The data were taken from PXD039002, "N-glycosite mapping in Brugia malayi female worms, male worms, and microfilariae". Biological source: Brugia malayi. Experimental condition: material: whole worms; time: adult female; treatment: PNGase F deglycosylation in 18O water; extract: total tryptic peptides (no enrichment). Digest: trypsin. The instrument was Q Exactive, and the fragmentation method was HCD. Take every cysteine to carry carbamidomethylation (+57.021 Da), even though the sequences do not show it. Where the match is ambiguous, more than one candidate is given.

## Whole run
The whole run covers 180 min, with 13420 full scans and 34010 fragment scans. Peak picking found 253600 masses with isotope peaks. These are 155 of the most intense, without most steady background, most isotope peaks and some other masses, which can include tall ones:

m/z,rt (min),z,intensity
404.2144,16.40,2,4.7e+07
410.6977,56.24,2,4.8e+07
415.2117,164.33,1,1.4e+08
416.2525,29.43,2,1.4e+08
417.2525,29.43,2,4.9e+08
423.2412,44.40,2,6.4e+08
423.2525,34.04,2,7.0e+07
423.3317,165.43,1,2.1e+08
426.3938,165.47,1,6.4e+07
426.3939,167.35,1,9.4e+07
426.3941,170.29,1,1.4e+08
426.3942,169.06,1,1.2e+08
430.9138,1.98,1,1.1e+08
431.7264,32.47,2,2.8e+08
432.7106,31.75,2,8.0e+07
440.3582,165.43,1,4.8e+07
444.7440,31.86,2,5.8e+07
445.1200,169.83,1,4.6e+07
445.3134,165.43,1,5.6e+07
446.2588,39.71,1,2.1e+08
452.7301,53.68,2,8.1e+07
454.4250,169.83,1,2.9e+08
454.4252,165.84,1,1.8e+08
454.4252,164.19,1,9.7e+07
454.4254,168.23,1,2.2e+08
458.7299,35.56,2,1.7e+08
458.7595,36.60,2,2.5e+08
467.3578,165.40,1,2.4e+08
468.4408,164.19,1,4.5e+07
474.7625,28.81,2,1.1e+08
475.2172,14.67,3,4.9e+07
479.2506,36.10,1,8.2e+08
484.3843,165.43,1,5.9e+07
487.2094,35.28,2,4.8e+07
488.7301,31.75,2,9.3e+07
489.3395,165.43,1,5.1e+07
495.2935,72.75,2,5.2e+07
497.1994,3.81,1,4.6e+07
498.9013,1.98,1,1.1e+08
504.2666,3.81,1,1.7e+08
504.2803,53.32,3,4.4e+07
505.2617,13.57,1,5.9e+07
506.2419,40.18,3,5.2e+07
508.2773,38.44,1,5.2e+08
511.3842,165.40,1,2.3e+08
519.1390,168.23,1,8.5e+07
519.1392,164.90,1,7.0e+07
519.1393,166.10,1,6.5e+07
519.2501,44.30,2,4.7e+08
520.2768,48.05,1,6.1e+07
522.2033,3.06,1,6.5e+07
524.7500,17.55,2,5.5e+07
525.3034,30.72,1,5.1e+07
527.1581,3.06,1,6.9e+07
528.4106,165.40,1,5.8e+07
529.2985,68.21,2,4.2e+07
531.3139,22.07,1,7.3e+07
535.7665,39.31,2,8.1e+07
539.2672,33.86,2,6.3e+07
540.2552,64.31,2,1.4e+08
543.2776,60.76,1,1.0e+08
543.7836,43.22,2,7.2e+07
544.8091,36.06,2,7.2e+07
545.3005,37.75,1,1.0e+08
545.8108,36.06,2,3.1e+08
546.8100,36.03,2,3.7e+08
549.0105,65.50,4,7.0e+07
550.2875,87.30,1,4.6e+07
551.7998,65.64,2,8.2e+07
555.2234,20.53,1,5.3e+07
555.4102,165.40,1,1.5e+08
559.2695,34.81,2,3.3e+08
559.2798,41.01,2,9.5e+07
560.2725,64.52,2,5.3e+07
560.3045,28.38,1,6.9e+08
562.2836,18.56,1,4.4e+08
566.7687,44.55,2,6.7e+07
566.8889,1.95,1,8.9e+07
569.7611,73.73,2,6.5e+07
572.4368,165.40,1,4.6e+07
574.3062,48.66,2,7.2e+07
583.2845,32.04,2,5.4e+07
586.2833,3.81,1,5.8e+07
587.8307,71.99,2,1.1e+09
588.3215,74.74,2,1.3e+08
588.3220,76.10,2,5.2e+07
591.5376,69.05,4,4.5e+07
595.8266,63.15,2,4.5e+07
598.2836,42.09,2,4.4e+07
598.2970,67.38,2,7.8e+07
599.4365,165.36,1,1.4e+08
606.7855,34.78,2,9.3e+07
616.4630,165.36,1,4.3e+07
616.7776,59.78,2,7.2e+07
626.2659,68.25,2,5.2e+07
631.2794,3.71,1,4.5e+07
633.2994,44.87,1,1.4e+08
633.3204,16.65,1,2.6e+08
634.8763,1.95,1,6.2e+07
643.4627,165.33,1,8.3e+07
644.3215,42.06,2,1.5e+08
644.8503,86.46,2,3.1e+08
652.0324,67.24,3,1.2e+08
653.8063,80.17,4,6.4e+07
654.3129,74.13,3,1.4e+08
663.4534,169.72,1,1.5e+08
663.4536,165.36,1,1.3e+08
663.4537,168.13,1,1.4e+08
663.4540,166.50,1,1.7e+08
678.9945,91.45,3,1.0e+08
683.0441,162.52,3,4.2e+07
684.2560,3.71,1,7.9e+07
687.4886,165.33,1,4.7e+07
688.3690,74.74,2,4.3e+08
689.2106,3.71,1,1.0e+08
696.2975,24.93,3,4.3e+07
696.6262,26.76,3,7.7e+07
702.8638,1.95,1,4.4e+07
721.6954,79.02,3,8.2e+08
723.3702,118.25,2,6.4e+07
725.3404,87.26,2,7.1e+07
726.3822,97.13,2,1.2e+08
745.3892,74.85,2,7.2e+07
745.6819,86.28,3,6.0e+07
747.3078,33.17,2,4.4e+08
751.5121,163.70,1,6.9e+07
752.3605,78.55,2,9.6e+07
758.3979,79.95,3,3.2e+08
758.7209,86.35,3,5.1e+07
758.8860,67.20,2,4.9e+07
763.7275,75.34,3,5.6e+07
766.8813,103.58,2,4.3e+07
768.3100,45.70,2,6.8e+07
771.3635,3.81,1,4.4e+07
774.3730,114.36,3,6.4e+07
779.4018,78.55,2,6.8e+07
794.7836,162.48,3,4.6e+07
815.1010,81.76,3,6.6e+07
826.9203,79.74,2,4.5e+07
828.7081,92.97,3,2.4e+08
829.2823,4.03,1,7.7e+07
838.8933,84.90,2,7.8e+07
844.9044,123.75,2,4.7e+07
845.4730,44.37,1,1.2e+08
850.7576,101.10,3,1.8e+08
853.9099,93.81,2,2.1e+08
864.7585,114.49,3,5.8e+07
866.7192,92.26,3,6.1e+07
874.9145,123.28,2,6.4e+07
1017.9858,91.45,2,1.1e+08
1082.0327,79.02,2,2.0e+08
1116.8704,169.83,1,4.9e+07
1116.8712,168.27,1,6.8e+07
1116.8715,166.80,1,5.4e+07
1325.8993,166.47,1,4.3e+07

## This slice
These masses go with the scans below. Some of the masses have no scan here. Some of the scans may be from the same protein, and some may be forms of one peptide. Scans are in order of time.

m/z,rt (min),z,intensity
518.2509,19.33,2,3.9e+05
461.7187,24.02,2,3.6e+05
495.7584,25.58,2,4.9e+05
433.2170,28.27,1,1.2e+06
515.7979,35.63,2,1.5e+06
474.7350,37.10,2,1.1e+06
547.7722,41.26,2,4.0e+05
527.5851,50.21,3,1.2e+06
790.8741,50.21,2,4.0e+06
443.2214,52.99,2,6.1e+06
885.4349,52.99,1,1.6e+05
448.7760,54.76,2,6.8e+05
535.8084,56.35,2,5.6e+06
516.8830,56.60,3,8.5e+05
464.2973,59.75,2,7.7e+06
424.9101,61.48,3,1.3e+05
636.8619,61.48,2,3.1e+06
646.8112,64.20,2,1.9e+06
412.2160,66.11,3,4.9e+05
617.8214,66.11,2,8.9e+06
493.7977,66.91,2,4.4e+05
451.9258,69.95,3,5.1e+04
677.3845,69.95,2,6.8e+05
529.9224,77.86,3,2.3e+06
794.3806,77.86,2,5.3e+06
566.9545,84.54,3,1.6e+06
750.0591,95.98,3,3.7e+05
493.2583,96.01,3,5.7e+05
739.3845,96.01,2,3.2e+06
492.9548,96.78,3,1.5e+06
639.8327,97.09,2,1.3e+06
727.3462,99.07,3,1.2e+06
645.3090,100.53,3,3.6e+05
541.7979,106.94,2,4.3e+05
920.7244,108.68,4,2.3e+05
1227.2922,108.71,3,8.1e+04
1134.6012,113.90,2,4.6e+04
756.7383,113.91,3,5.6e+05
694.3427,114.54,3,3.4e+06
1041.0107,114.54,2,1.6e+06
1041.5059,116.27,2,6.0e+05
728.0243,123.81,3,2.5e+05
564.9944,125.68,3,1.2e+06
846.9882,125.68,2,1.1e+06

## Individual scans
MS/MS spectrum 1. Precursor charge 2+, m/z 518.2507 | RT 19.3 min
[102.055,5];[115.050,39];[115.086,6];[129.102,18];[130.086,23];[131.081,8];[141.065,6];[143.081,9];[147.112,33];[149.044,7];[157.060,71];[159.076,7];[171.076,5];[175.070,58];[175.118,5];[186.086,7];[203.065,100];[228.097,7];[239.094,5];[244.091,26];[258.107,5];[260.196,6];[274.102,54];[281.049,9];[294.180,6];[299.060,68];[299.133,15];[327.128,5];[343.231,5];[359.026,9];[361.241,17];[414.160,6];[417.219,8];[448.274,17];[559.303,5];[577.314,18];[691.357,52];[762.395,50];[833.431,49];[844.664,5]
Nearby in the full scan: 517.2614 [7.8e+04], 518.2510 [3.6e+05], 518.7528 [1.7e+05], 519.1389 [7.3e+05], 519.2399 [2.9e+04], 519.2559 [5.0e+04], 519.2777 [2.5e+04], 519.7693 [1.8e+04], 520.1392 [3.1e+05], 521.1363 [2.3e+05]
Interpretation: SDAANESTIK
Estimated probability: 0.99
From: Bm12920 (Bm1_49345, A0A1I9G623)
Fragment assignments:
203.065,b2
175.070,a2
274.102,b3
691.357,y6
762.395,y7
833.431,y8
147.112,y1
244.091,internal-NE
130.086,y1-NH3
577.314,y5
129.102,y1-H2O
361.241,y3
448.274,y4
143.081,internal-AA
417.219,y8 2+
186.086,internal-AN
260.196,y2
115.086,internal-AA-CO
102.055,E immonium
258.107,internal-DAA
559.303,y5-H2O
343.231,y3-H2O
327.128,b4-H2O

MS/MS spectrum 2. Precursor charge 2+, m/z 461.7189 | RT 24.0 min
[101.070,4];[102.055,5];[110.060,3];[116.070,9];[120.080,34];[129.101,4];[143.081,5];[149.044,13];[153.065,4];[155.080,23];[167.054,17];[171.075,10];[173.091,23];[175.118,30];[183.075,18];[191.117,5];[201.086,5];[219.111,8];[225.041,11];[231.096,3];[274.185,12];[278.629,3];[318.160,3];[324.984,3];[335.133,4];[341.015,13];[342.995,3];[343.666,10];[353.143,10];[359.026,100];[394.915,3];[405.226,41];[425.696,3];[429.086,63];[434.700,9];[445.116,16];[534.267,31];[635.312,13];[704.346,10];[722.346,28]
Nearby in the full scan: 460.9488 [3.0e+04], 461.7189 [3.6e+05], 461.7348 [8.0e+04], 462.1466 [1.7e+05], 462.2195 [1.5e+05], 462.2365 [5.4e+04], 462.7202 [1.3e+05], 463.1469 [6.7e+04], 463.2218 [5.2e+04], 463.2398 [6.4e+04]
Interpretation: EASTEMVR
Estimated probability: 0.99
From: Bm9449 (Bm9449, A0A1P6BIG9)
Fragment assignments:
405.226,y3
534.267,y4
175.118,y1
722.346,y6
173.091,a2
183.075,b2-H2O
635.312,y5
274.185,y2
201.086,b2
102.055,a1
318.160,y5 2+

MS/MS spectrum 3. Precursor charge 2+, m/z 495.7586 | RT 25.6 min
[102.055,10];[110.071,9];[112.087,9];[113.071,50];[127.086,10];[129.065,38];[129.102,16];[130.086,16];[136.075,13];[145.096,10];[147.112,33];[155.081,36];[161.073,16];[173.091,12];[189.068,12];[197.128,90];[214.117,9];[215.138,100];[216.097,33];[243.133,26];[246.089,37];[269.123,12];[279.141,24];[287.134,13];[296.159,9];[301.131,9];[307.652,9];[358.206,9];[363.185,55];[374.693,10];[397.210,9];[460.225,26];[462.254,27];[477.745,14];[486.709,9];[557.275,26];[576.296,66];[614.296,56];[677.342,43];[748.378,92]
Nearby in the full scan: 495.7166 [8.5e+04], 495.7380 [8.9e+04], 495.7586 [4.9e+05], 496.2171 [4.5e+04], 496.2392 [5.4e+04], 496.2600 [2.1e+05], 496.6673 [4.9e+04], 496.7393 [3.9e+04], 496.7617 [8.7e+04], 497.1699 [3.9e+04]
Interpretation: EIATNVSEK
Estimated probability: 0.99
From: Bm12920 (Bm1_49345, A0A1I9G623)
Fragment assignments:
215.138,a2
748.378,y7
576.296,y5
363.185,y3
677.342,y6
155.081,internal-AT-H2O
216.097,internal-TN
147.112,y1
462.254,y4
243.133,b2
129.102,y1-H2O
130.086,y1-NH3
287.134,internal-ATN
269.123,internal-ATN-H2O
173.091,internal-AT
374.693,y7 2+
102.055,a1
145.096,internal-AT-CO
214.117,internal-NV
397.210,b4-H2O
296.159,b3-H2O

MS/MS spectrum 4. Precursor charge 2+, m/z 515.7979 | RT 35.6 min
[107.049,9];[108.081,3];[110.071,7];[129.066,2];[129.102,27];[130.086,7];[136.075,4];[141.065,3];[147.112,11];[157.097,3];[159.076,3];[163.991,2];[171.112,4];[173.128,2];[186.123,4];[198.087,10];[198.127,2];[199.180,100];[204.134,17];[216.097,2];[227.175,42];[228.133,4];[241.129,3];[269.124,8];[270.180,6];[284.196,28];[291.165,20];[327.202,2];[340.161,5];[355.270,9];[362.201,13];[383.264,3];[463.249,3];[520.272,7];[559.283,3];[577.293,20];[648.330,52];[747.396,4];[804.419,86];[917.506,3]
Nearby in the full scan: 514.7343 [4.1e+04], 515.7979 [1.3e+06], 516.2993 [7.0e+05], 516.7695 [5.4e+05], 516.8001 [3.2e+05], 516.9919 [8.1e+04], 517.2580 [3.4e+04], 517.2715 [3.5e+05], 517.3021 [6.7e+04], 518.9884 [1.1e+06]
Interpretation: IIGVAGGTASGK
Estimated probability: 0.99
From: Uridine kinase (Bm1677, A0A0K0J2G2)
Fragment assignments:
199.180,a2
804.419,y10
648.330,y8
227.175,b2
284.196,b3
129.102,y1-H2O
291.165,y3
577.293,y7
204.134,y2
362.201,y4
147.112,y1
198.087,internal-GGT-H2O
355.270,a4
520.272,y6
130.086,y1-NH3
270.180,internal-IGV
228.133,internal-GVA
747.396,y9
186.123,y2-H2O
171.112,internal-IG
141.065,internal-GT-H2O
383.264,b4
157.097,internal-GV
917.506,y11
463.249,y5
159.076,internal-GT
559.283,y7-H2O
129.066,internal-AG
216.097,internal-GGT

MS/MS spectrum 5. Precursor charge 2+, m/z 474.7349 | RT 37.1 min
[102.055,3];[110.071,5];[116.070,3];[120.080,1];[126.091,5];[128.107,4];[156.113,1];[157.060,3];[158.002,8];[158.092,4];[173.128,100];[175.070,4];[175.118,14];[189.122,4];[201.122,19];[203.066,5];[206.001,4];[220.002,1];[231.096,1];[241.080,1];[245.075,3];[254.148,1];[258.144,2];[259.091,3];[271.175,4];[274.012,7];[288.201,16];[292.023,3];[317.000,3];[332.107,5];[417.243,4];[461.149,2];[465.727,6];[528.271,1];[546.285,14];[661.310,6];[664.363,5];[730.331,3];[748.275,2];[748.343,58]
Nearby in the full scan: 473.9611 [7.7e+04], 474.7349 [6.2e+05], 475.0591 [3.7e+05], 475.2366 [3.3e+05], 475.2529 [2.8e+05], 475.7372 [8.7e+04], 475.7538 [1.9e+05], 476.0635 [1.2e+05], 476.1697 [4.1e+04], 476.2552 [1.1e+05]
Interpretation: SLSDEEIR
Estimated probability: 0.99
From: Uridine kinase (Bm1677, A0A0K0J2G2)
Fragment assignments:
173.128,a2
748.343,y6
201.122,b2
288.201,y2
175.118,y1
546.285,y4
465.727,prec-H2O 2+
661.310,y5
203.066,internal-SD
332.107,internal-SDE
158.092,y1-NH3
175.070,internal-SD-CO
271.175,y2-NH3
417.243,y3
102.055,E immonium
259.091,internal-EE
245.075,internal-DE
730.331,y6-H2O
461.149,internal-SDEE
241.080,internal-EE-H2O
528.271,y4-H2O
231.096,internal-EE-CO

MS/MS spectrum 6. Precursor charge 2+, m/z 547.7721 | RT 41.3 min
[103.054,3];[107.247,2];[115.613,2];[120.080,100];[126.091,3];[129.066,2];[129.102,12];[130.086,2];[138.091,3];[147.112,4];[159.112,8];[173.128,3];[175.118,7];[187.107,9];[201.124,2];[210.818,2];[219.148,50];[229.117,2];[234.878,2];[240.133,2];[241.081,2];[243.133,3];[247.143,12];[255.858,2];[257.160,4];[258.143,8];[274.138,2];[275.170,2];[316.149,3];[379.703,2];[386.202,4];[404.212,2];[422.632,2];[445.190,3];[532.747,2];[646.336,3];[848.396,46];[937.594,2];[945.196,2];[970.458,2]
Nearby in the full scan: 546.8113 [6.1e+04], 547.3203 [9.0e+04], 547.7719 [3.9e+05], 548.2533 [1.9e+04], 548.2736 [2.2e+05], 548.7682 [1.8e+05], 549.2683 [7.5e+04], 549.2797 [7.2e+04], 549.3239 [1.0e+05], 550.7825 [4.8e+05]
Interpretation: FVSDIEEQK
Estimated probability: 0.90
From: Phosphotransferase (Bma-hxk-1.3, A0A4E9FWV5)
Fragment assignments:
120.080,F immonium
219.148,a2
848.396,y7
247.143,b2
129.102,y1-H2O
187.107,internal-VS
258.143,y2-NH3
159.112,internal-VS-CO
257.160,y2-H2O
147.112,y1
386.202,y3-H2O
445.190,internal-SDIE
243.133,internal-IE
646.336,y5
316.149,internal-SDI
404.212,y3
201.124,internal-DI-CO
275.170,y2
130.086,y1-NH3
229.117,internal-DI

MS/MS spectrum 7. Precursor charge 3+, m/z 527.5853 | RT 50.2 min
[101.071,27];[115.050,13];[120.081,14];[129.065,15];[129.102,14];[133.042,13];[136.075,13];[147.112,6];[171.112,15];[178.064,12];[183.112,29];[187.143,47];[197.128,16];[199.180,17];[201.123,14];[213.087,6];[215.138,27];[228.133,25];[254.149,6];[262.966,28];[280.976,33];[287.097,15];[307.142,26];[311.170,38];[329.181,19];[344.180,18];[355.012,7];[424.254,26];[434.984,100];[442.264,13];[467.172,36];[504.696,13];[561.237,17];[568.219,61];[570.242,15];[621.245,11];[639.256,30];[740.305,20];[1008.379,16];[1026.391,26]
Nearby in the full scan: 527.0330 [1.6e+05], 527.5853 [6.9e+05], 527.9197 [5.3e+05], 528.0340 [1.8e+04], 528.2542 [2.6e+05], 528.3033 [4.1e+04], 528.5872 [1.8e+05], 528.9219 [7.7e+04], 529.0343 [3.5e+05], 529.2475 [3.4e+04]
Interpretation: GAVTIIGGGDTATCCK
Estimated probability: 0.99
From: Phosphoglycerate kinase (bma-pgk-1, A0A0H5S3P5)
Fragment assignments:
568.219,y4
187.143,internal-TI-CO
311.170,b4-H2O
467.172,y3
639.256,y5
183.112,internal-VT-H2O
215.138,internal-TI
101.071,a2
1026.391,y10
307.142,y2
424.254,b5-H2O
228.133,b3
740.305,y6
329.181,b4
561.237,y11-H2O 2+
197.128,internal-TI-H2O
1008.379,y10-H2O
129.065,b2
287.097,internal-GGGD
570.242,y11 2+
171.112,internal-AV
129.102,y1-H2O
201.123,internal-VT
504.696,y10-H2O 2+
115.050,internal-GG
133.042,C(cam) immonium
442.264,b5
621.245,y5-H2O
147.112,y1

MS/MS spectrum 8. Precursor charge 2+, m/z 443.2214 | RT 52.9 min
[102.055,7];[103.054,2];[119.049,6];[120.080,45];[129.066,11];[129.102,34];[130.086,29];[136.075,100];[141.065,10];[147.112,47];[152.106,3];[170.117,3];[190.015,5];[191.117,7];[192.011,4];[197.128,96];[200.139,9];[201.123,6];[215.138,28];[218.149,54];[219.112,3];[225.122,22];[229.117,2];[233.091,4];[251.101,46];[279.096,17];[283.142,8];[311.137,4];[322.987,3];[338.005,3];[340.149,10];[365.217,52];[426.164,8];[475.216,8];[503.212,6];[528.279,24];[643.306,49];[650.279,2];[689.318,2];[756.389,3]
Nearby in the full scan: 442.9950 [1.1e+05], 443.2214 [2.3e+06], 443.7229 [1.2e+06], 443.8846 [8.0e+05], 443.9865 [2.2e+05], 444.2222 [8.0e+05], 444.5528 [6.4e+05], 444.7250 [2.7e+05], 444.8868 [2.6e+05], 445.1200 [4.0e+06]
Interpretation: ELDYFAK
Estimated probability: 0.99
From: Phosphoglycerate kinase (bma-pgk-1, A0A0H5S3P5)
Fragment assignments:
136.075,Y immonium
218.149,y2
365.217,y3
643.306,y5
147.112,y1
251.101,internal-DY-CO
120.080,F immonium
129.102,y1-H2O
130.086,y1-NH3
215.138,a2
528.279,y4
225.122,b2-H2O
279.096,internal-DY
340.149,b3-H2O
200.139,y2-H2O
283.142,internal-YF-CO
426.164,internal-DYF
191.117,internal-FA-CO
102.055,a1
503.212,b4-H2O
201.123,y2-NH3
311.137,internal-YF
219.112,internal-FA
756.389,y6
229.117,internal-LD
650.279,b5-H2O

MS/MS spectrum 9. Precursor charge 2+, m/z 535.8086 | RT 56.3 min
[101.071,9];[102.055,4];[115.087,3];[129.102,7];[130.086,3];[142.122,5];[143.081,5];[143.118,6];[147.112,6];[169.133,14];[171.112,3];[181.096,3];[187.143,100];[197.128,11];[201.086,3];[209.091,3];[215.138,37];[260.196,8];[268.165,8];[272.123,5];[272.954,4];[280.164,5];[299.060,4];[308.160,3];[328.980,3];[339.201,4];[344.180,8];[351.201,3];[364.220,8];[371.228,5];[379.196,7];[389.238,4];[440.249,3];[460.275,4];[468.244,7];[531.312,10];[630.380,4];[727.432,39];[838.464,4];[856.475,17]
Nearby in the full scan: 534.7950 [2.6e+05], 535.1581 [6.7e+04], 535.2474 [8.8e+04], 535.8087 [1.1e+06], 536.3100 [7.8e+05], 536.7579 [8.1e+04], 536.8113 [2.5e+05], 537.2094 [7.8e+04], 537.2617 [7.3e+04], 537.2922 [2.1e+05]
Interpretation: TLEPVAAELK
Estimated probability: 0.99
From: Phosphoglycerate kinase (bma-pgk-1, A0A0H5S3P5)
Fragment assignments:
187.143,a2
727.432,y7
215.138,b2
856.475,y8
197.128,b2-H2O
531.312,y5
260.196,y2
344.180,b3
268.165,internal-PVA
364.220,y7 2+
129.102,y1-H2O
468.244,internal-PVAAE
147.112,y1
143.118,internal-VA-CO
371.228,y3-H2O
143.081,internal-AA
272.123,internal-AAE
460.275,y4
630.380,y6
339.201,internal-PVAA
838.464,y8-H2O
389.238,y3
102.055,E immonium
171.112,internal-VA
130.086,y1-NH3
201.086,internal-AE
115.087,internal-AA-CO

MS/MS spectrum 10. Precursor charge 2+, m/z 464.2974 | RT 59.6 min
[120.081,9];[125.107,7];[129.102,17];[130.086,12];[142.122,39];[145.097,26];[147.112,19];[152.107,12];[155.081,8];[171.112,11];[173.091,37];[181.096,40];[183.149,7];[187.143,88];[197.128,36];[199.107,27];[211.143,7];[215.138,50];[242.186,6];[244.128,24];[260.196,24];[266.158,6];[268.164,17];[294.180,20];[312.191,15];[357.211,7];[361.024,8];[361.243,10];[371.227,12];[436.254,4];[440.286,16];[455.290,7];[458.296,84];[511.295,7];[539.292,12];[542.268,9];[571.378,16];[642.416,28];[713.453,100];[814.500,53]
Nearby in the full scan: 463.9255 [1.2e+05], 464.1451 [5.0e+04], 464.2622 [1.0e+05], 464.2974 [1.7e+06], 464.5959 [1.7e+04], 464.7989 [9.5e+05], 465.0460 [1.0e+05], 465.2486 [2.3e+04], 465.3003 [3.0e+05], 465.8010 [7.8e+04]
Interpretation: ITAALPTIK
Estimated probability: 0.99
From: Phosphoglycerate kinase (bma-pgk-1, A0A0H5S3P5)
Fragment assignments:
713.453,y7
187.143,a2
458.296,y4
814.500,y8
215.138,b2
181.096,internal-PT-H2O
173.091,internal-TA
197.128,b2-H2O
642.416,y6
199.107,internal-PT
145.097,internal-TA-CO
260.196,y2
244.128,internal-TAA
294.180,internal-LPT-H2O
147.112,y1
268.164,b3-H2O
129.102,y1-H2O
571.378,y5
440.286,y4-H2O
312.191,internal-LPT
130.086,y1-NH3
171.112,internal-PT-CO
361.243,y3
155.081,internal-TA-H2O
183.149,internal-LP-CO
357.211,b4
211.143,internal-LP
455.290,prec-H2O 2+
242.186,y2-H2O

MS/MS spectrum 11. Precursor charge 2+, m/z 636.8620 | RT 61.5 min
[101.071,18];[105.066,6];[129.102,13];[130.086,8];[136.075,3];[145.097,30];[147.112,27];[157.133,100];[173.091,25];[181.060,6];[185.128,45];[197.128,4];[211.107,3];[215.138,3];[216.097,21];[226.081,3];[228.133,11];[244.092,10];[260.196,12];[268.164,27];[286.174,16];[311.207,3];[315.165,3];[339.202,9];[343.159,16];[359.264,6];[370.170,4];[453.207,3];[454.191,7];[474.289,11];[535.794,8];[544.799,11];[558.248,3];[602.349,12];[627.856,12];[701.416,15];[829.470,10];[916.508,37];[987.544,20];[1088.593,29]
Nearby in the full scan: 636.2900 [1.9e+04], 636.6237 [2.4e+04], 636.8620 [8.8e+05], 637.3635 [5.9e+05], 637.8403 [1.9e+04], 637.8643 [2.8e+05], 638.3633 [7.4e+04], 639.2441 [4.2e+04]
Interpretation: AITASQVQDVIK
Estimated probability: 0.99
From: ATP-dependent 6-phosphofructokinase (Bm8557, A0A0H5S2N9)
Fragment assignments:
157.133,a2
185.128,b2
916.508,y8
145.097,internal-TA-CO
1088.593,y10
147.112,y1
268.164,b3-H2O
173.091,internal-TA
216.097,internal-SQ
987.544,y9
101.071,Q immonium
286.174,b3
343.159,internal-VQD
701.416,y6
129.102,y1-H2O
260.196,y2
602.349,y5
627.856,prec-H2O 2+
228.133,internal-QV
474.289,y4
544.799,y10 2+
244.092,internal-QD
829.470,y7
339.202,b4-H2O
130.086,y1-NH3
535.794,y10-H2O 2+
359.264,y3
197.128,internal-IT-H2O
215.138,internal-IT
315.165,internal-SQV

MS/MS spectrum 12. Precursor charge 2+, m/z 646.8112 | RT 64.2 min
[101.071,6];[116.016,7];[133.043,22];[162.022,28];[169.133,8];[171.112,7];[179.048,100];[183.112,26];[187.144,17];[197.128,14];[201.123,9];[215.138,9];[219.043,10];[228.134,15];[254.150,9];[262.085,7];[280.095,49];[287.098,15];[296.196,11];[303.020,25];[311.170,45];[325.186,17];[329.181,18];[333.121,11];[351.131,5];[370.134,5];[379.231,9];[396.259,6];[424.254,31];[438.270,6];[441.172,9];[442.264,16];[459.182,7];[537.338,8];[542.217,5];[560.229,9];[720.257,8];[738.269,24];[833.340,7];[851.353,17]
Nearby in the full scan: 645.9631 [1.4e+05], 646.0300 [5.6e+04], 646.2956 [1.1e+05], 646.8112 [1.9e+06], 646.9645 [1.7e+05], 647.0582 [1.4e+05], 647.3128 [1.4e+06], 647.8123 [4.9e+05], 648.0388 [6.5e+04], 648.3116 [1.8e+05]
Relative to scan 7, the neutral mass is about 288.13 Da lighter. Shared peaks include that scan's b3, b4 and b5. Moved by the same mass: that scan's y3 to 179.048 (y1 here), y4 to 280.095 (y2 here), y5 to 351.131 (y3 here), y10 to 738.269 (y8 here).
Interpretation: GAVTIIGGGDTATC
Estimated probability: 0.99
From: Phosphoglycerate kinase (bma-pgk-1, A0A0H5S3P5)
Fragment assignments:
179.048,y1
280.095,y2
311.170,b4-H2O
424.254,b5-H2O
183.112,internal-VT-H2O
738.269,y8
133.043,C(cam) immonium
329.181,b4
851.353,y9
187.144,internal-TI-CO
442.264,b5
228.134,b3
287.098,internal-GGGD
197.128,internal-TI-H2O
333.121,y3-H2O
215.138,internal-TI
201.123,internal-VT
720.257,y8-H2O
537.338,b6-H2O
833.340,y9-H2O
262.085,y2-H2O
171.112,internal-AV
101.071,a2
351.131,y3

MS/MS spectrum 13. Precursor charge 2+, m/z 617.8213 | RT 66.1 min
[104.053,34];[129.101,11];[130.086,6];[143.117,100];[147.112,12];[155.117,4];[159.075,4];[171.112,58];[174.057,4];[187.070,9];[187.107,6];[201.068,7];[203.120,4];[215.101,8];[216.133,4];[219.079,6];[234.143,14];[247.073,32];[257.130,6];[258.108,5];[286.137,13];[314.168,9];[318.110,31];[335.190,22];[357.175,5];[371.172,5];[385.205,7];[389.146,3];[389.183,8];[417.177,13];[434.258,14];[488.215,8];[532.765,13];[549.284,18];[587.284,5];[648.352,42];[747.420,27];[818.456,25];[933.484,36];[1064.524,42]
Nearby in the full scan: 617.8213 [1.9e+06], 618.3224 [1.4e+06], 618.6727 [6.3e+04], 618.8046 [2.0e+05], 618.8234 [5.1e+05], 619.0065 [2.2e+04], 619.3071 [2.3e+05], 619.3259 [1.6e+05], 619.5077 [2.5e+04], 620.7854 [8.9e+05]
Interpretation: AVMDAVVDVTSK
Estimated probability: 0.99
From: Phosphoglycerate kinase (bma-pgk-1, A0A0H5S3P5)
Fragment assignments:
143.117,a2
171.112,b2
648.352,y6
1064.524,y10
933.484,y9
104.053,M immonium
247.073,internal-MD
318.110,internal-MDA
747.420,y7
818.456,y8
335.190,y3
549.284,y5
234.143,y2
434.258,y4
286.137,internal-DAV
532.765,y10 2+
417.177,b4
147.112,y1
129.101,y1-H2O
314.168,internal-VVD
187.070,internal-DA
488.215,b5
389.183,a4
215.101,internal-VD
385.205,internal-DAVV
187.107,internal-VD-CO
130.086,y1-NH3
219.079,internal-MD-CO
587.284,b6
216.133,y2-H2O
159.075,internal-DA-CO

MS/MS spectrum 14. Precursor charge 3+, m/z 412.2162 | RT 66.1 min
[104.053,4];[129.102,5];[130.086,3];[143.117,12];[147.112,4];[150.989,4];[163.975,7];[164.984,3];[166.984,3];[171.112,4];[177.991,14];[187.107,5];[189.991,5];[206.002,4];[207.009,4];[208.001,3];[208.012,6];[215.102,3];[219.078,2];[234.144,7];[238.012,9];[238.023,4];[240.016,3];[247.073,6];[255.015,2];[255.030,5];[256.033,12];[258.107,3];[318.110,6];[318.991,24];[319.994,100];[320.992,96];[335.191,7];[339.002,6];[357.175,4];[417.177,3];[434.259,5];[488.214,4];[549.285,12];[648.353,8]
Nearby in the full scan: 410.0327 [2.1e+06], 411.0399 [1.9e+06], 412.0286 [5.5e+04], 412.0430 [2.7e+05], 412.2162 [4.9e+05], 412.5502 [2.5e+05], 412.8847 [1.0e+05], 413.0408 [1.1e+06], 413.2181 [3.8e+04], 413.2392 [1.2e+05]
Same neutral mass as scan 13, at another charge and at about the same time. Shared peaks include scan 13's b4, b5, y1, y2, y3, y4, y5 and y6.
Interpretation: AVMDAVVDVTSK
Estimated probability: 0.99
From: Phosphoglycerate kinase (bma-pgk-1, A0A0H5S3P5)
Fragment assignments:
143.117,a2
549.285,y5
648.353,y6
234.144,y2
335.191,y3
129.102,y1-H2O
434.259,y4
147.112,y1
171.112,b2
488.214,b5
104.053,M immonium
130.086,y1-NH3
417.177,b4

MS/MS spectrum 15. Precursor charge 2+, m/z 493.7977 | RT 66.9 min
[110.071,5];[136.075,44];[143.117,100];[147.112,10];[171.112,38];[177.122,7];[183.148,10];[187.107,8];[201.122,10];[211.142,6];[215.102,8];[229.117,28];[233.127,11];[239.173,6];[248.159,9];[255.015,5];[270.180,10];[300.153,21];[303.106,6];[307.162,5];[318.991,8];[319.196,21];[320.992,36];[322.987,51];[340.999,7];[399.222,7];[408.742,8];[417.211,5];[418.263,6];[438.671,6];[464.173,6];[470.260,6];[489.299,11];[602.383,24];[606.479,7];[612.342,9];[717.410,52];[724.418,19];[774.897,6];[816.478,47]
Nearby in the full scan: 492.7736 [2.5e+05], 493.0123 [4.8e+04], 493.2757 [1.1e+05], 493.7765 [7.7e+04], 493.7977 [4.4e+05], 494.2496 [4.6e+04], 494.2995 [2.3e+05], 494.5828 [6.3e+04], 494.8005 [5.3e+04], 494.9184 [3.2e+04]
Interpretation: GLVDLAVATK
Estimated probability: 0.99
From: Bm9052 (bma-ttr-17.3, A0A0J9XPB8)
Fragment assignments:
143.117,a2
717.410,y7
816.478,y8
171.112,b2
229.117,internal-DL
602.383,y6
319.196,y3
300.153,internal-DLA
489.299,y5
270.180,b3
201.122,internal-DL-CO
147.112,y1
248.159,y2
187.107,internal-VD-CO
215.102,internal-VD
408.742,y8 2+
399.222,internal-VDLA
418.263,y4

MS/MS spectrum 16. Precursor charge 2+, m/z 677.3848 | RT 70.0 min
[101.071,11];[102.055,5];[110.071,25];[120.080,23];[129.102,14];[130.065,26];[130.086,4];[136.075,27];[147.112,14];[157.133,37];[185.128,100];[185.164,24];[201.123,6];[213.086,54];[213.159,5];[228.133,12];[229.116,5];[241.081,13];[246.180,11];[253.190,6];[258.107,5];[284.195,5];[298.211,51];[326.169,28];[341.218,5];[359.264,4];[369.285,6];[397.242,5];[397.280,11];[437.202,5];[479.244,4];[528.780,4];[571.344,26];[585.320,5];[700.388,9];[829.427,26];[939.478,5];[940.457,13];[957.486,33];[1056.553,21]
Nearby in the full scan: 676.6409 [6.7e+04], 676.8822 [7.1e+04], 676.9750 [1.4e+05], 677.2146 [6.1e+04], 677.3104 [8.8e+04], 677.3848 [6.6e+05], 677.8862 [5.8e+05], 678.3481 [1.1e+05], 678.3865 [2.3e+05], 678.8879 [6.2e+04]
Interpretation: IALVQEEPDIVK
Estimated probability: 0.99
From: Bm2529 (Bm2529, A0A0J9Y8S4)
Fragment assignments:
185.128,b2
213.086,internal-PD
298.211,b3
157.133,a2
957.486,y8
326.169,internal-PDI
829.427,y7
571.344,y5
185.164,internal-LV-CO
1056.553,y9
129.102,y1-H2O
147.112,y1
940.457,y8-NH3
228.133,internal-VQ
397.280,b4
246.180,y2
101.071,Q immonium
700.388,y6
369.285,a4
201.123,internal-DI-CO
213.159,internal-LV
341.218,internal-LVQ
102.055,E immonium
939.478,y8-H2O
585.320,y10 2+
284.195,internal-ALV
229.116,internal-DI
258.107,internal-QE
528.780,y9 2+
479.244,y8 2+
359.264,y3
130.086,y1-NH3

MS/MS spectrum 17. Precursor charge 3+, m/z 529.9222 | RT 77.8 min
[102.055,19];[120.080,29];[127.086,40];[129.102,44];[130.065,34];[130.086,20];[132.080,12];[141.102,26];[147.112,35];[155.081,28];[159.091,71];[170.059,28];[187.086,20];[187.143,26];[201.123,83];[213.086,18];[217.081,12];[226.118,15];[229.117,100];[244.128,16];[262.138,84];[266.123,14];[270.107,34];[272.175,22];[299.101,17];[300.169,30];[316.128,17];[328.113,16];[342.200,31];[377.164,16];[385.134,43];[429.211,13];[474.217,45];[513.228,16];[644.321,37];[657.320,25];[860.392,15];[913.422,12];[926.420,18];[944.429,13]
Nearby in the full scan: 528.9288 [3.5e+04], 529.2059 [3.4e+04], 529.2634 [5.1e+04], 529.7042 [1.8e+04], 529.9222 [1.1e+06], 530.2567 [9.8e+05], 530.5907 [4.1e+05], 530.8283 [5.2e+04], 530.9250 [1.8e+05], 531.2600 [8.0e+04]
Interpretation: VELWEADTIGPDDK
Estimated probability: 0.99
From: Bm9052 (bma-ttr-17.3, A0A0J9XPB8)
Fragment assignments:
229.117,b2
262.138,y2
201.123,a2
159.091,W immonium
474.217,y4
129.102,y1-H2O
385.134,internal-GPDD
127.086,internal-GP-CO
644.321,y6
147.112,y1
270.107,internal-GPD
342.200,b3
300.169,internal-LW
155.081,internal-GP
657.320,b5
272.175,internal-LW-CO
130.086,y1-NH3
102.055,E immonium
213.086,internal-PD
926.420,b8-H2O
316.128,internal-WE
513.228,y5-H2O
328.113,internal-PDD
377.164,y3
244.128,y2-H2O
860.392,y8
266.123,y5 2+
429.211,internal-ELW
944.429,b8
217.081,internal-DT
913.422,y9-H2O

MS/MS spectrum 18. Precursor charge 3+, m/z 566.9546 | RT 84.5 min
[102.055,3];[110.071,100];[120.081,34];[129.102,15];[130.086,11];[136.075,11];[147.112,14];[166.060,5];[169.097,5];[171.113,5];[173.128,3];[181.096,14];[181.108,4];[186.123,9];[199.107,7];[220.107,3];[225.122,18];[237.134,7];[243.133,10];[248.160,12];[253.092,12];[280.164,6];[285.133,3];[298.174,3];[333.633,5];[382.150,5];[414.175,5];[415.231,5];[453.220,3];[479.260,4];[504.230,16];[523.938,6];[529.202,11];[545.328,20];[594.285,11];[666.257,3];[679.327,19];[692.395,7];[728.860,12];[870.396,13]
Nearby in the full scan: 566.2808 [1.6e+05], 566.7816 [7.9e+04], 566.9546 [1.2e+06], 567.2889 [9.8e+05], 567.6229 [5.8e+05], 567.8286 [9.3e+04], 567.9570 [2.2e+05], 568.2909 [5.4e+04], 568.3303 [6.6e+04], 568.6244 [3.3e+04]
Interpretation: [Acetyl]-SIVHDFEHFPTVTK
Estimated probability: 0.99
From: Uridine kinase (Bm1677, A0A0K0J2G2)
Fragment assignments:
110.071,H immonium
120.081,F immonium
545.328,y5
679.327,y11 2+
225.122,b2-H2O
504.230,b8 2+
129.102,y1-H2O
147.112,y1
181.096,internal-PT-H2O
870.396,b7
728.860,y12 2+
253.092,internal-HD
248.160,y2
529.202,internal-HDFE
594.285,b5
130.086,y1-NH3
243.133,b2
199.107,internal-PT
237.134,internal-VH
692.395,y6
280.164,internal-PTV-H2O
523.938,y13 3+
414.175,internal-FEH
171.113,internal-PT-CO
415.231,y7 2+
479.260,b4
102.055,a1
453.220,y11 3+
285.133,internal-HF
298.174,internal-PTV

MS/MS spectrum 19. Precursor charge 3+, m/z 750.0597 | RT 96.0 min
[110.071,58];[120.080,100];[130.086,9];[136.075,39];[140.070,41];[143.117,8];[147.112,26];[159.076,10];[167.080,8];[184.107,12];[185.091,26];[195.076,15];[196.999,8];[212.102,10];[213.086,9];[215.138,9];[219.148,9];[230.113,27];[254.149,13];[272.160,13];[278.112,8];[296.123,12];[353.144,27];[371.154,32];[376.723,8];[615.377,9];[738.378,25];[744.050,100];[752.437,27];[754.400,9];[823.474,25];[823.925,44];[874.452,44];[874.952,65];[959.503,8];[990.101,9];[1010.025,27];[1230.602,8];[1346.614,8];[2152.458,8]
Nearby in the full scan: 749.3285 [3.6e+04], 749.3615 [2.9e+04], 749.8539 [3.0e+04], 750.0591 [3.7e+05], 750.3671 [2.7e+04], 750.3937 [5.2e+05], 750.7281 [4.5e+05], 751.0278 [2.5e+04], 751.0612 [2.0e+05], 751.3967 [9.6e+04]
Interpretation: QTTGLTGLFVDEYAHQNLLK
Estimated probability: 0.90
From: Bm2529 (Bm2529, A0A0J9Y8S4)
Fragment assignments:
120.080,F immonium
744.050,prec-H2O 3+
874.952,y15 2+ 13C
110.071,H immonium
823.925,y14 2+
874.452,y15 2+
136.075,Y immonium
371.154,b4-NH3
752.437,y6
230.113,b2
1010.025,y18 2+
147.112,y1
823.474,y7
254.149,internal-TGL-H2O
272.160,internal-TGL
159.076,internal-TG
212.102,b2-H2O
215.138,internal-LT
213.086,b2-NH3
615.377,y5
754.400,b8-H2O
130.086,y1-NH3
959.503,y17 2+
376.723,y6 2+
1230.602,y10

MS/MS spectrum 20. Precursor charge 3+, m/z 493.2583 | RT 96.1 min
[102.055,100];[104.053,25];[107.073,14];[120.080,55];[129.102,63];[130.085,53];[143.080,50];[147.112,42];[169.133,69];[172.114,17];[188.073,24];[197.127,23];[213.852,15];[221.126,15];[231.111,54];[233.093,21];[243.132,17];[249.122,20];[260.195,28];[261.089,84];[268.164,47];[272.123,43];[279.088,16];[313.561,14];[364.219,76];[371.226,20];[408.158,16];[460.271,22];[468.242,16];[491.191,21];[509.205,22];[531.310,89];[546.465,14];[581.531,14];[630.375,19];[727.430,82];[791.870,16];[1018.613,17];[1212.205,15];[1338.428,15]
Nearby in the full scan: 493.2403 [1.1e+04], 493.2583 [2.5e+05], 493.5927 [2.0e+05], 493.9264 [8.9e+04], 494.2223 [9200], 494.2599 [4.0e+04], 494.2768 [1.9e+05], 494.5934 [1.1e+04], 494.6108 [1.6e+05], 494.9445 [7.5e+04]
Against scan 9, the neutral mass is about 407.15 Da heavier. Recurring here: scan 9's y1, y2, y4, y5, y6, y7 and y7 2+.
Interpretation: MEFTLEPVAAELK
Estimated probability: 0.99
From: Phosphoglycerate kinase (bma-pgk-1, A0A0H5S3P5)
Fragment assignments:
102.055,E immonium
531.310,y5
261.089,b2
727.430,y7
364.219,y7 2+
169.133,internal-PV-CO
129.102,y1-H2O
120.080,F immonium
231.111,internal-FT-H2O
130.085,y1-NH3
143.080,internal-AA
268.164,internal-PVA
272.123,internal-AAE
147.112,y1
260.195,y2
104.053,M immonium
197.127,internal-PV
460.271,y4
509.205,b4
491.191,b4-H2O
233.093,a2
249.122,internal-FT
371.226,y3-H2O
630.375,y6
243.132,internal-LE
468.242,internal-PVAAE
408.158,b3
221.126,internal-FT-CO

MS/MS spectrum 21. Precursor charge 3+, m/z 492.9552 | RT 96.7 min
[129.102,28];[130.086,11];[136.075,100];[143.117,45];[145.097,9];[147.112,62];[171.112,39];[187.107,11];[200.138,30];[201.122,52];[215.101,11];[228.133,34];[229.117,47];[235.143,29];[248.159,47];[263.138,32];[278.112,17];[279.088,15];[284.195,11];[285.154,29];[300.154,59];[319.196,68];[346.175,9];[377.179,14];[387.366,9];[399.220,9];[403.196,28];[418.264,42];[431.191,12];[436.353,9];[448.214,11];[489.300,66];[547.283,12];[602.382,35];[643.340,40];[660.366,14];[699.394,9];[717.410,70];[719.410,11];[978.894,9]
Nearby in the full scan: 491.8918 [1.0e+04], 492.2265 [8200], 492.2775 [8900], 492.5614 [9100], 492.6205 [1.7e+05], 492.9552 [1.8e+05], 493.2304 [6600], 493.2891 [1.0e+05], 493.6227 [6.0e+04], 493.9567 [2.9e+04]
Interpretation: VYNLGLVDLAVATK with an M+1 precursor
Estimated probability: 0.99
From: Bm9052 (bma-ttr-17.3, A0A0J9XPB8)
Fragment assignments:
136.075,Y immonium
717.410,y7
319.196,y3
489.300,y5
147.112,y1
300.154,internal-DLA
201.122,y4-NH3 2+
248.159,y2
229.117,internal-DL
143.117,internal-LG-CO
418.264,y4
643.340,b6-NH3
171.112,internal-LG
602.382,y6
228.133,internal-NL
263.138,b2
200.138,internal-NL-CO
235.143,a2
285.154,internal-NLG
129.102,y1-H2O
278.112,internal-YN
377.179,b3
660.366,b6
547.283,b5
187.107,internal-VD-CO
448.214,internal-YNLG
215.101,internal-VD
130.086,y1-NH3
284.195,internal-LGL
399.220,internal-VDLA
699.394,y7-H2O

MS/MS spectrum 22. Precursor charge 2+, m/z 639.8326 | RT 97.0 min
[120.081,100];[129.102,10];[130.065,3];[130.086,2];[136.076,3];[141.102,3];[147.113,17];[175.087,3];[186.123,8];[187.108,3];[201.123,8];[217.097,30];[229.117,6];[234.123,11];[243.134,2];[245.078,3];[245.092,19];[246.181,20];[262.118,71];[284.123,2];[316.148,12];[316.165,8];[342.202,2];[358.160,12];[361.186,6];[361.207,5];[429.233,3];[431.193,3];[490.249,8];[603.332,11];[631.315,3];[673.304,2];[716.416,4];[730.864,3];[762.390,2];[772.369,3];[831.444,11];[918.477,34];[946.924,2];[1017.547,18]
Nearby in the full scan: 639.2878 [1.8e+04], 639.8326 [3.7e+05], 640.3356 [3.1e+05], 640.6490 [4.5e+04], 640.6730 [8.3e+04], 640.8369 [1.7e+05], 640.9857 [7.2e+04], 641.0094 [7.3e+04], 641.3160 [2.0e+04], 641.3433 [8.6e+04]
Interpretation: FNVSDIIEDVK
Estimated probability: 0.99
From: ATP-dependent 6-phosphofructokinase (Bm8557, A0A0H5S2N9)
Fragment assignments:
120.081,F immonium
262.118,b2
918.477,y8
246.181,y2
245.092,b2-NH3
1017.547,y9
147.113,y1
316.148,internal-SDI
358.160,internal-IED
234.123,a2
603.332,y5
831.444,y7
129.102,y1-H2O
490.249,y4
201.123,internal-DI-CO
229.117,internal-DI
361.186,b3
361.207,y3
716.416,y6
429.233,internal-SDII
187.108,internal-VS
631.315,prec-NH3 2+
431.193,b4-NH3
245.078,internal-ED
130.086,y1-NH3
243.134,internal-IE
342.202,internal-DII

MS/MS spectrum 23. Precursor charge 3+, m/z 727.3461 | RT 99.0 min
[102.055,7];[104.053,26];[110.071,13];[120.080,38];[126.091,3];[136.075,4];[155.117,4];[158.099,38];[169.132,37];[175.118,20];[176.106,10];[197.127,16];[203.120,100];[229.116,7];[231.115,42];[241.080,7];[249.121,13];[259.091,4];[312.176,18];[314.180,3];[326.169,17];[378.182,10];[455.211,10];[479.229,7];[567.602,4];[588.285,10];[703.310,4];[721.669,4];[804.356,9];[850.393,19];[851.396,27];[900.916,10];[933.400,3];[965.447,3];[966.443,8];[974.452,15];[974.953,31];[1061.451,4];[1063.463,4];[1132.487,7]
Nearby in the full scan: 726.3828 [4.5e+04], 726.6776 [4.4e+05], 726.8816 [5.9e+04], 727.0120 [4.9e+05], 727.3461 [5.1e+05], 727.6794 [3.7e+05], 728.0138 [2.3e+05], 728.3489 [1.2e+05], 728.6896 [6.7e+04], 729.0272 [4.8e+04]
Interpretation: MVFTPVEELAQETDFEHR with an M+2 precursor
Estimated probability: 0.99
From: ATP-dependent 6-phosphofructokinase (Bm8557, A0A0H5S2N9)
Fragment assignments:
203.120,a2
231.115,b2
120.080,F immonium
169.132,internal-PV-CO
974.953,y16 2+ 13C
104.053,M immonium
175.118,y1
850.393,y14 2+
312.176,y2
326.169,internal-PVE
197.127,internal-PV
974.452,y16 2+
249.121,internal-FT
110.071,H immonium
900.916,y15 2+
455.211,internal-PVEE
588.285,y4
378.182,b3
804.356,y6
1132.487,y9
229.116,internal-VE
479.229,b4
102.055,E immonium
241.080,internal-EE-H2O
259.091,internal-EE
1061.451,y8
703.310,y5
933.400,y7
965.447,y16-H2O 2+

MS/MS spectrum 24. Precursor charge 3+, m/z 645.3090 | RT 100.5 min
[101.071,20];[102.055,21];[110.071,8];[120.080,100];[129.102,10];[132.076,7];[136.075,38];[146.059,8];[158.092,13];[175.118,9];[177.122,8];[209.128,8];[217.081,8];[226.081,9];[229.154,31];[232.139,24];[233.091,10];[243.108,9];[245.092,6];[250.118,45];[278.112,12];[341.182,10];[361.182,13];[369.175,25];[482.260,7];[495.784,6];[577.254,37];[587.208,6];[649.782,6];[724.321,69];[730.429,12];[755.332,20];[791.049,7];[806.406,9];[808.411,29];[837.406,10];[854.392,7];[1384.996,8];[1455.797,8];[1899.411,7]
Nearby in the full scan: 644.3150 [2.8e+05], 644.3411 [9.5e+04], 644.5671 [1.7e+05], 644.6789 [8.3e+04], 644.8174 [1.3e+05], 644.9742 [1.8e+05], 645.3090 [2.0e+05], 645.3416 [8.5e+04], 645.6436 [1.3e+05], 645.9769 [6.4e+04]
Interpretation: NYTTQFVNQLFSEEGR with an M+1 precursor
Estimated probability: 0.99
From: ATP-dependent 6-phosphofructokinase (Bm8557, A0A0H5S2N9)
Fragment assignments:
120.080,F immonium
724.321,y6
250.118,a2
136.075,Y immonium
577.254,y5
232.139,y2
102.055,E immonium
101.071,Q immonium
755.332,b6
361.182,y3
158.092,y1-NH3
278.112,b2
837.406,y7
175.118,y1
243.108,internal-NQ
217.081,internal-SE
854.392,b7

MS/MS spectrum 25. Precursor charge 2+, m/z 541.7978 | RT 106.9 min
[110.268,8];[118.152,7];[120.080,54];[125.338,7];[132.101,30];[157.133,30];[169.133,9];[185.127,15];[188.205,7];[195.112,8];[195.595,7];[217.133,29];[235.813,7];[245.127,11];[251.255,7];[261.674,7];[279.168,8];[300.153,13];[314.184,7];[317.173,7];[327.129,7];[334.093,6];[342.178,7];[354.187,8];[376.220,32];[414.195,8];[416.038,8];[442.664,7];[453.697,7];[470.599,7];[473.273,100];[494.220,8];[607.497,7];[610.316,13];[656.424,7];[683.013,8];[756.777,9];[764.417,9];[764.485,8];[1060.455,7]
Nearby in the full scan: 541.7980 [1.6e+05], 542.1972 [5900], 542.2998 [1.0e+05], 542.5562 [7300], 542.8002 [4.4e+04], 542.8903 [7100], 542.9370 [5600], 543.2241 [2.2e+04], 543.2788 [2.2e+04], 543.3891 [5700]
Interpretation: ALDNPVPPFL
Estimated probability: 0.99
From: Phosphoglycerate kinase (bma-pgk-1, A0A0H5S3P5)
Fragment assignments:
473.273,y4
120.080,F immonium
376.220,y3
157.133,a2
132.101,y1
217.133,internal-PF-CO
185.127,b2
610.316,b6
300.153,b3
245.127,internal-PF
279.168,y2
414.195,b4
494.220,b5-NH3
195.112,internal-PP
327.129,internal-DNP
342.178,internal-PPF

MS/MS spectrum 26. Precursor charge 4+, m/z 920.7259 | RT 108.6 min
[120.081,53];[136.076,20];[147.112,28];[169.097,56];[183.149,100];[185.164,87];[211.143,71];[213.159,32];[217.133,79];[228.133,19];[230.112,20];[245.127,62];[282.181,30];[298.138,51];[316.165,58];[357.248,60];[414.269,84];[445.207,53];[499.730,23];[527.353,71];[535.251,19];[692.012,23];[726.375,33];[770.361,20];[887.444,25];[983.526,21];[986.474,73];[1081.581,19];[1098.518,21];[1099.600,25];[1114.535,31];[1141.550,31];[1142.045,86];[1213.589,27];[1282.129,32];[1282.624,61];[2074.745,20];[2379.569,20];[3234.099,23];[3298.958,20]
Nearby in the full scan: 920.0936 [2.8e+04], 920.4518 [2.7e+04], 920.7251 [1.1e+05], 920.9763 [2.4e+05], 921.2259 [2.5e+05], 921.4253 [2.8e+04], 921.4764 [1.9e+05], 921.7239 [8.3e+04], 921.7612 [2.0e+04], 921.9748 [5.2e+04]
Interpretation: IVSSSTQLTTVPIAPFAEPAEANAAVQNDDDLGPLK
Estimated probability: 0.90
From: ATP-dependent 6-phosphofructokinase (Bm8557, A0A0H5S2N9)
Fragment assignments:
185.164,a2
414.269,y4
986.474,y9
527.353,y5
1282.624,y25 2+ 13C
357.248,y3
316.165,internal-APF
445.207,internal-PFAE
120.081,F immonium
298.138,internal-AEP
1282.129,y25 2+
213.159,b2
1141.550,y22 2+
1114.535,y10
282.181,b3-H2O
147.112,y1
1099.600,b11-H2O

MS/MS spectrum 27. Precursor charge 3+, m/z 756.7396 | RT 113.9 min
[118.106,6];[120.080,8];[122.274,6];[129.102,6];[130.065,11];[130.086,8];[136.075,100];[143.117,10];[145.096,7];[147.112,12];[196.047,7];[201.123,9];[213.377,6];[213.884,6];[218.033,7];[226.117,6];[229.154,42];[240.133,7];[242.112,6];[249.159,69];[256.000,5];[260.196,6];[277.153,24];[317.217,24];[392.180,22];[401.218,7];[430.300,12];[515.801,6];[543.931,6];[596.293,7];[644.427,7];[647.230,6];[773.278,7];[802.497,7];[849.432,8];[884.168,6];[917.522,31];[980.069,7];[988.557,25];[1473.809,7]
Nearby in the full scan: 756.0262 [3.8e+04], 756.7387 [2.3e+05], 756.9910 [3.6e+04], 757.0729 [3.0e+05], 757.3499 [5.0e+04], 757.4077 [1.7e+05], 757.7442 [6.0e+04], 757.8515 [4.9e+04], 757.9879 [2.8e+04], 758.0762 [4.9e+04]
Interpretation: YIDLSSGITSATAADSATLLGLK
Estimated probability: 0.99
From: ATP-dependent 6-phosphofructokinase (Bm8557, A0A0H5S2N9)
Fragment assignments:
136.075,Y immonium
249.159,a2
917.522,y9
988.557,y10
317.217,y3
277.153,b2
392.180,b3
430.300,y4
147.112,y1
201.123,internal-LS
130.086,y1-NH3
849.432,b8
802.497,y8
644.427,y6
260.196,y2
129.102,y1-H2O

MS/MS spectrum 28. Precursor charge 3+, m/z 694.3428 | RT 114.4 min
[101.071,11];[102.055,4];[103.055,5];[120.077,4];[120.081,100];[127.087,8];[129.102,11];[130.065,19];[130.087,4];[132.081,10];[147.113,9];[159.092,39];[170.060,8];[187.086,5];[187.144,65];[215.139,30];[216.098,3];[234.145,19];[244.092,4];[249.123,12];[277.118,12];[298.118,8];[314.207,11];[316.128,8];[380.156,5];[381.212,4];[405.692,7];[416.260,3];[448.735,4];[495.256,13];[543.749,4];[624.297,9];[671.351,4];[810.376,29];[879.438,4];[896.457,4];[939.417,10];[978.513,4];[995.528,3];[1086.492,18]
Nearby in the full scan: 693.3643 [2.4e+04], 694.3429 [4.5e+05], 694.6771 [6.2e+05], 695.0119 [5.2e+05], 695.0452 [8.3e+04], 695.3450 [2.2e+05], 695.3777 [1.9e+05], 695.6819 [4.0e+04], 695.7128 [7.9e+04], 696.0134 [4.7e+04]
Interpretation: TIVWNGPAGVFEWENFSK
Estimated probability: 0.99
From: Phosphoglycerate kinase (bma-pgk-1, A0A0H5S3P5)
Fragment assignments:
120.081,F immonium
187.144,a2
159.092,W immonium
215.139,b2
810.376,y6
234.145,y2
1086.492,y8
495.256,y4
249.123,internal-FE-CO
277.118,internal-FE
314.207,b3
129.102,y1-H2O
939.417,y7
147.113,y1
624.297,y5
298.118,internal-EW-H2O
316.128,internal-EW
405.692,y6 2+
381.212,y3
244.092,internal-EN
130.087,y1-NH3
543.749,y8 2+
896.457,b9
102.055,E immonium
879.438,b9-NH3
671.351,b6
216.098,internal-EN-CO
995.528,b10

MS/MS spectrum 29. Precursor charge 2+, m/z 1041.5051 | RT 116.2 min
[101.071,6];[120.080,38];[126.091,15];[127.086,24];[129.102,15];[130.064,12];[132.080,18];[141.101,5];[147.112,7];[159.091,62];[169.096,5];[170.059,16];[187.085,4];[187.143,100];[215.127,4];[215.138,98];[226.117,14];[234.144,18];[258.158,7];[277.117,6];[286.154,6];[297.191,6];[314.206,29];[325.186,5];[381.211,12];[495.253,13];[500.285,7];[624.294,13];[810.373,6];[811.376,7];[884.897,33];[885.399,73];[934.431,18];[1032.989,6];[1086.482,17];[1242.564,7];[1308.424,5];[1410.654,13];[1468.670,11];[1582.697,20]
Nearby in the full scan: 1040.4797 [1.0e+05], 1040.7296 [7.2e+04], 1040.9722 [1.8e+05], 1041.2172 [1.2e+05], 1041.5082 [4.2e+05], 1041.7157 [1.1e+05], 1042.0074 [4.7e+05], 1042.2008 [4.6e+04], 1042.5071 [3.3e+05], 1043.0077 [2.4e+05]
Compared with scan 28, the neutral mass is about 0.99 Da heavier. The peaks in common include scan 28's b3, y1, y2, y3, y4, y5, y6 and y8.
Interpretation: TIVWN[Deamidated]GPAGVFEWENFSK
Estimated probability: 0.80
Close rivals: something unlisted (0.20)
From: Phosphoglycerate kinase (bma-pgk-1, A0A0H5S3P5), if the peptide is right
Fragment assignments:
187.143,a2
215.138,b2
159.091,W immonium
120.080,F immonium
884.897,y15 2+
314.206,b3
1582.697,y14
234.144,y2
934.431,y16 2+
1086.482,y8
129.102,y1-H2O
226.117,internal-GPA
495.253,y4
624.294,y5
1410.654,y12
381.211,y3
258.158,internal-VW-CO
147.112,y1
500.285,b4
1242.564,y10
1032.989,prec-NH3 2+
810.373,y6
277.117,internal-FE
286.154,internal-VW
325.186,internal-PAGV
141.101,internal-PA-CO
169.096,internal-PA

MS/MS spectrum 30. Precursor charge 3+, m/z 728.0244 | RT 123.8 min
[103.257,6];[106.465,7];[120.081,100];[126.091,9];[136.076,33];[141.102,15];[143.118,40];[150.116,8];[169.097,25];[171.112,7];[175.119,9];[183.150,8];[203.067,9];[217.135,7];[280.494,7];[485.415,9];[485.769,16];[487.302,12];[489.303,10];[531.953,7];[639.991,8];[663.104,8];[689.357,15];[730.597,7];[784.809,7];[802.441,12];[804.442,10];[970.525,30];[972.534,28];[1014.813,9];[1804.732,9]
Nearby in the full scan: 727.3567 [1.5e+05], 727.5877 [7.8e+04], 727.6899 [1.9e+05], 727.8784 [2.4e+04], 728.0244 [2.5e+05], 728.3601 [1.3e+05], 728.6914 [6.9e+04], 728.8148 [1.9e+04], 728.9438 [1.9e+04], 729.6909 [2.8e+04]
Interpretation: GISDDDFEALFPALSDAQIR with an M+2 precursor
Estimated probability: 0.90
From: Bm9449 (Bm9449, A0A1P6BIG9)
Fragment assignments:
120.081,F immonium
143.118,a2
970.525,y9
169.097,internal-PA
485.769,y9 2+
141.102,internal-PA-CO
689.357,y6
487.302,y4
802.441,y7
203.067,internal-SD
175.119,y1
171.112,b2

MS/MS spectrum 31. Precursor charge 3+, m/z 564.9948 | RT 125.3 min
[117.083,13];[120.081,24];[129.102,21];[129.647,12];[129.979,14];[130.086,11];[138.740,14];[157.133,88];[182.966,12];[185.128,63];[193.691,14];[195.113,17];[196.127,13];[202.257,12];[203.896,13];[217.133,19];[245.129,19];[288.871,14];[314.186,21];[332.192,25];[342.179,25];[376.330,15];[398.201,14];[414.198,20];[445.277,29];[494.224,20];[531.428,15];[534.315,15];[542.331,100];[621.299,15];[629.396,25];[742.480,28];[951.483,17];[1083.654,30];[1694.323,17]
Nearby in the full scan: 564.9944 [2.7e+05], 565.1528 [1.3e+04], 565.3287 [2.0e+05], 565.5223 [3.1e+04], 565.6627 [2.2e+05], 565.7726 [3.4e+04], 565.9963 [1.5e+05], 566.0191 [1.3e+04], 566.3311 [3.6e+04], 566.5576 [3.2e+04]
Relative to scan 25, this peptide measures about 610.38 Da heavier. Recurring here: that scan's b2 and b4. Moved by the same mass: scan 25's y1 to 742.480 (y8 here), y4 to 1083.654 (y11 here).
Interpretation: ALDNPVPPFLAILGGAK
Estimated probability: 0.90
From: Phosphoglycerate kinase (bma-pgk-1, A0A0H5S3P5)
Fragment assignments:
542.331,y11 2+
157.133,a2
185.128,b2
1083.654,y11
445.277,y5
742.480,y8
332.192,y4
629.396,y7
342.179,internal-PPF
120.081,F immonium
129.102,y1-H2O
494.224,b5-NH3
414.198,b4
245.129,internal-PF
217.133,internal-PF-CO
195.113,internal-PP
951.483,b9
130.086,y1-NH3

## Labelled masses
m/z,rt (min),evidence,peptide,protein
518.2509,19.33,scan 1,SDAANESTIK,Bm12920 (A0A1I9G623)
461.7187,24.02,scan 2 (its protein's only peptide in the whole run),EASTEMVR,Bm9449 (A0A1P6BIG9) (rests on one peptide)
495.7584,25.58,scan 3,EIATNVSEK,Bm12920 (A0A1I9G623)
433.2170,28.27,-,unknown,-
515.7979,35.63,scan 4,IIGVAGGTASGK,Uridine kinase (A0A0K0J2G2)
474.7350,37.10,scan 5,SLSDEEIR,Uridine kinase (A0A0K0J2G2)
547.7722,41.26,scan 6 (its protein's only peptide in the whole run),FVSDIEEQK,Bma-hxk-1.3 (rests on one peptide)
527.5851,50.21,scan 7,GAVTIIGGGDTATCCK,bma-pgk-1
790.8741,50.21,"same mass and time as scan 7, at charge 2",GAVTIIGGGDTATCCK,bma-pgk-1
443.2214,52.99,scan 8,ELDYFAK,bma-pgk-1
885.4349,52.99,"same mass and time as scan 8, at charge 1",ELDYFAK,bma-pgk-1
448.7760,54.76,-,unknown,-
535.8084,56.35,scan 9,TLEPVAAELK,bma-pgk-1
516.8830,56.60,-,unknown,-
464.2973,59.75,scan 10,ITAALPTIK,bma-pgk-1
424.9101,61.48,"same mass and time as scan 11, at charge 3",AITASQVQDVIK,ATP-dependent 6-phosphofructokinase (A0A0H5S2N9)
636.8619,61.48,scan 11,AITASQVQDVIK,ATP-dependent 6-phosphofructokinase (A0A0H5S2N9)
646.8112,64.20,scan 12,GAVTIIGGGDTATC,bma-pgk-1
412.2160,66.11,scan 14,AVMDAVVDVTSK,bma-pgk-1
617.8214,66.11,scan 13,AVMDAVVDVTSK,bma-pgk-1
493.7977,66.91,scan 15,GLVDLAVATK,bma-ttr-17.3
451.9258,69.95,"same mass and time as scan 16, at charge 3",IALVQEEPDIVK,Bm2529 (A0A0J9Y8S4)
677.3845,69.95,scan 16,IALVQEEPDIVK,Bm2529 (A0A0J9Y8S4)
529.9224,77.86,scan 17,VELWEADTIGPDDK,bma-ttr-17.3
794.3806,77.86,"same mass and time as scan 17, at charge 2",VELWEADTIGPDDK,bma-ttr-17.3
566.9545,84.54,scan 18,[Acetyl]-SIVHDFEHFPTVTK,Uridine kinase (A0A0K0J2G2)
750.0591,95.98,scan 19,QTTGLTGLFVDEYAHQNLLK,Bm2529 (A0A0J9Y8S4)
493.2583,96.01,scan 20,MEFTLEPVAAELK,bma-pgk-1
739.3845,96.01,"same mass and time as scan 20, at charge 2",MEFTLEPVAAELK,bma-pgk-1
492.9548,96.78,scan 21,VYNLGLVDLAVATK with an M+1 precursor,bma-ttr-17.3
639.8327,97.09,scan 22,FNVSDIIEDVK,ATP-dependent 6-phosphofructokinase (A0A0H5S2N9)
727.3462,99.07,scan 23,MVFTPVEELAQETDFEHR with an M+2 precursor,ATP-dependent 6-phosphofructokinase (A0A0H5S2N9)
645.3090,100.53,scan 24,NYTTQFVNQLFSEEGR with an M+1 precursor,ATP-dependent 6-phosphofructokinase (A0A0H5S2N9)
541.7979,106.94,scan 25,ALDNPVPPFL,bma-pgk-1
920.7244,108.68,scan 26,IVSSSTQLTTVPIAPFAEPAEANAAVQNDDDLGPLK,ATP-dependent 6-phosphofructokinase (A0A0H5S2N9)
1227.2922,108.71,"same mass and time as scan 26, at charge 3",IVSSSTQLTTVPIAPFAEPAEANAAVQNDDDLGPLK,ATP-dependent 6-phosphofructokinase (A0A0H5S2N9)
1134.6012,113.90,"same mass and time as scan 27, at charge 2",YIDLSSGITSATAADSATLLGLK,ATP-dependent 6-phosphofructokinase (A0A0H5S2N9)
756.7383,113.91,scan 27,YIDLSSGITSATAADSATLLGLK,ATP-dependent 6-phosphofructokinase (A0A0H5S2N9)
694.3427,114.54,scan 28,TIVWNGPAGVFEWENFSK,bma-pgk-1
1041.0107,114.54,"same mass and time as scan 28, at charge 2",TIVWNGPAGVFEWENFSK,bma-pgk-1
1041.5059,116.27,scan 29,TIVWN[Deamidated]GPAGVFEWENFSK (uncertain),"bma-pgk-1, if the peptide is right"
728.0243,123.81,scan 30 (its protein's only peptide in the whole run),GISDDDFEALFPALSDAQIR with an M+2 precursor,Bm9449 (A0A1P6BIG9) (rests on one peptide)
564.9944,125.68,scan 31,ALDNPVPPFLAILGGAK,bma-pgk-1
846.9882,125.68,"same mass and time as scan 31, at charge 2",ALDNPVPPFLAILGGAK,bma-pgk-1

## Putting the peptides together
- Scans 1 and 3: 2 peptides of Bm12920 (Bm1_49345, A0A1I9G623). These scans cover residues 37-46 and 82-90 of its 151 residues.
- Scans 2 and 30: 2 peptides of Bm9449 (Bm9449, A0A1P6BIG9). These scans cover residues 87-94 and 136-155 of its 379 residues.
- Scans 4, 5 and 18: 3 peptides of Uridine kinase (Bm1677, A0A0K0J2G2). These scans cover residues 2-15, 19-30 and 60-67 of its 250 residues.
- Scans 7, 8, 9, 10, 12, 13, 14, 20, 25, 28 and 31: 10 peptides of Phosphoglycerate kinase (bma-pgk-1, A0A0H5S3P5). These scans cover residues 39-47, 72-84, 191-214, 331-348 and 352-379 of its 415 residues. Scan 29 may belong here too.
- Scans 11, 22, 23, 24, 26 and 27: 6 peptides of ATP-dependent 6-phosphofructokinase (Bm8557, A0A0H5S2N9). These scans cover residues 14-49, 342-353, 673-683, 707-722, 767-789 and 793-810 of its 849 residues.
- Scans 15, 17 and 21: 3 peptides of Bm9052 (bma-ttr-17.3, A0A0J9XPB8). These scans cover residues 44-57 and 116-129 of its 136 residues.
- Scans 16 and 19: 2 peptides of Bm2529 (Bm2529, A0A0J9Y8S4). These scans cover residues 55-74 and 104-115 of its 165 residues.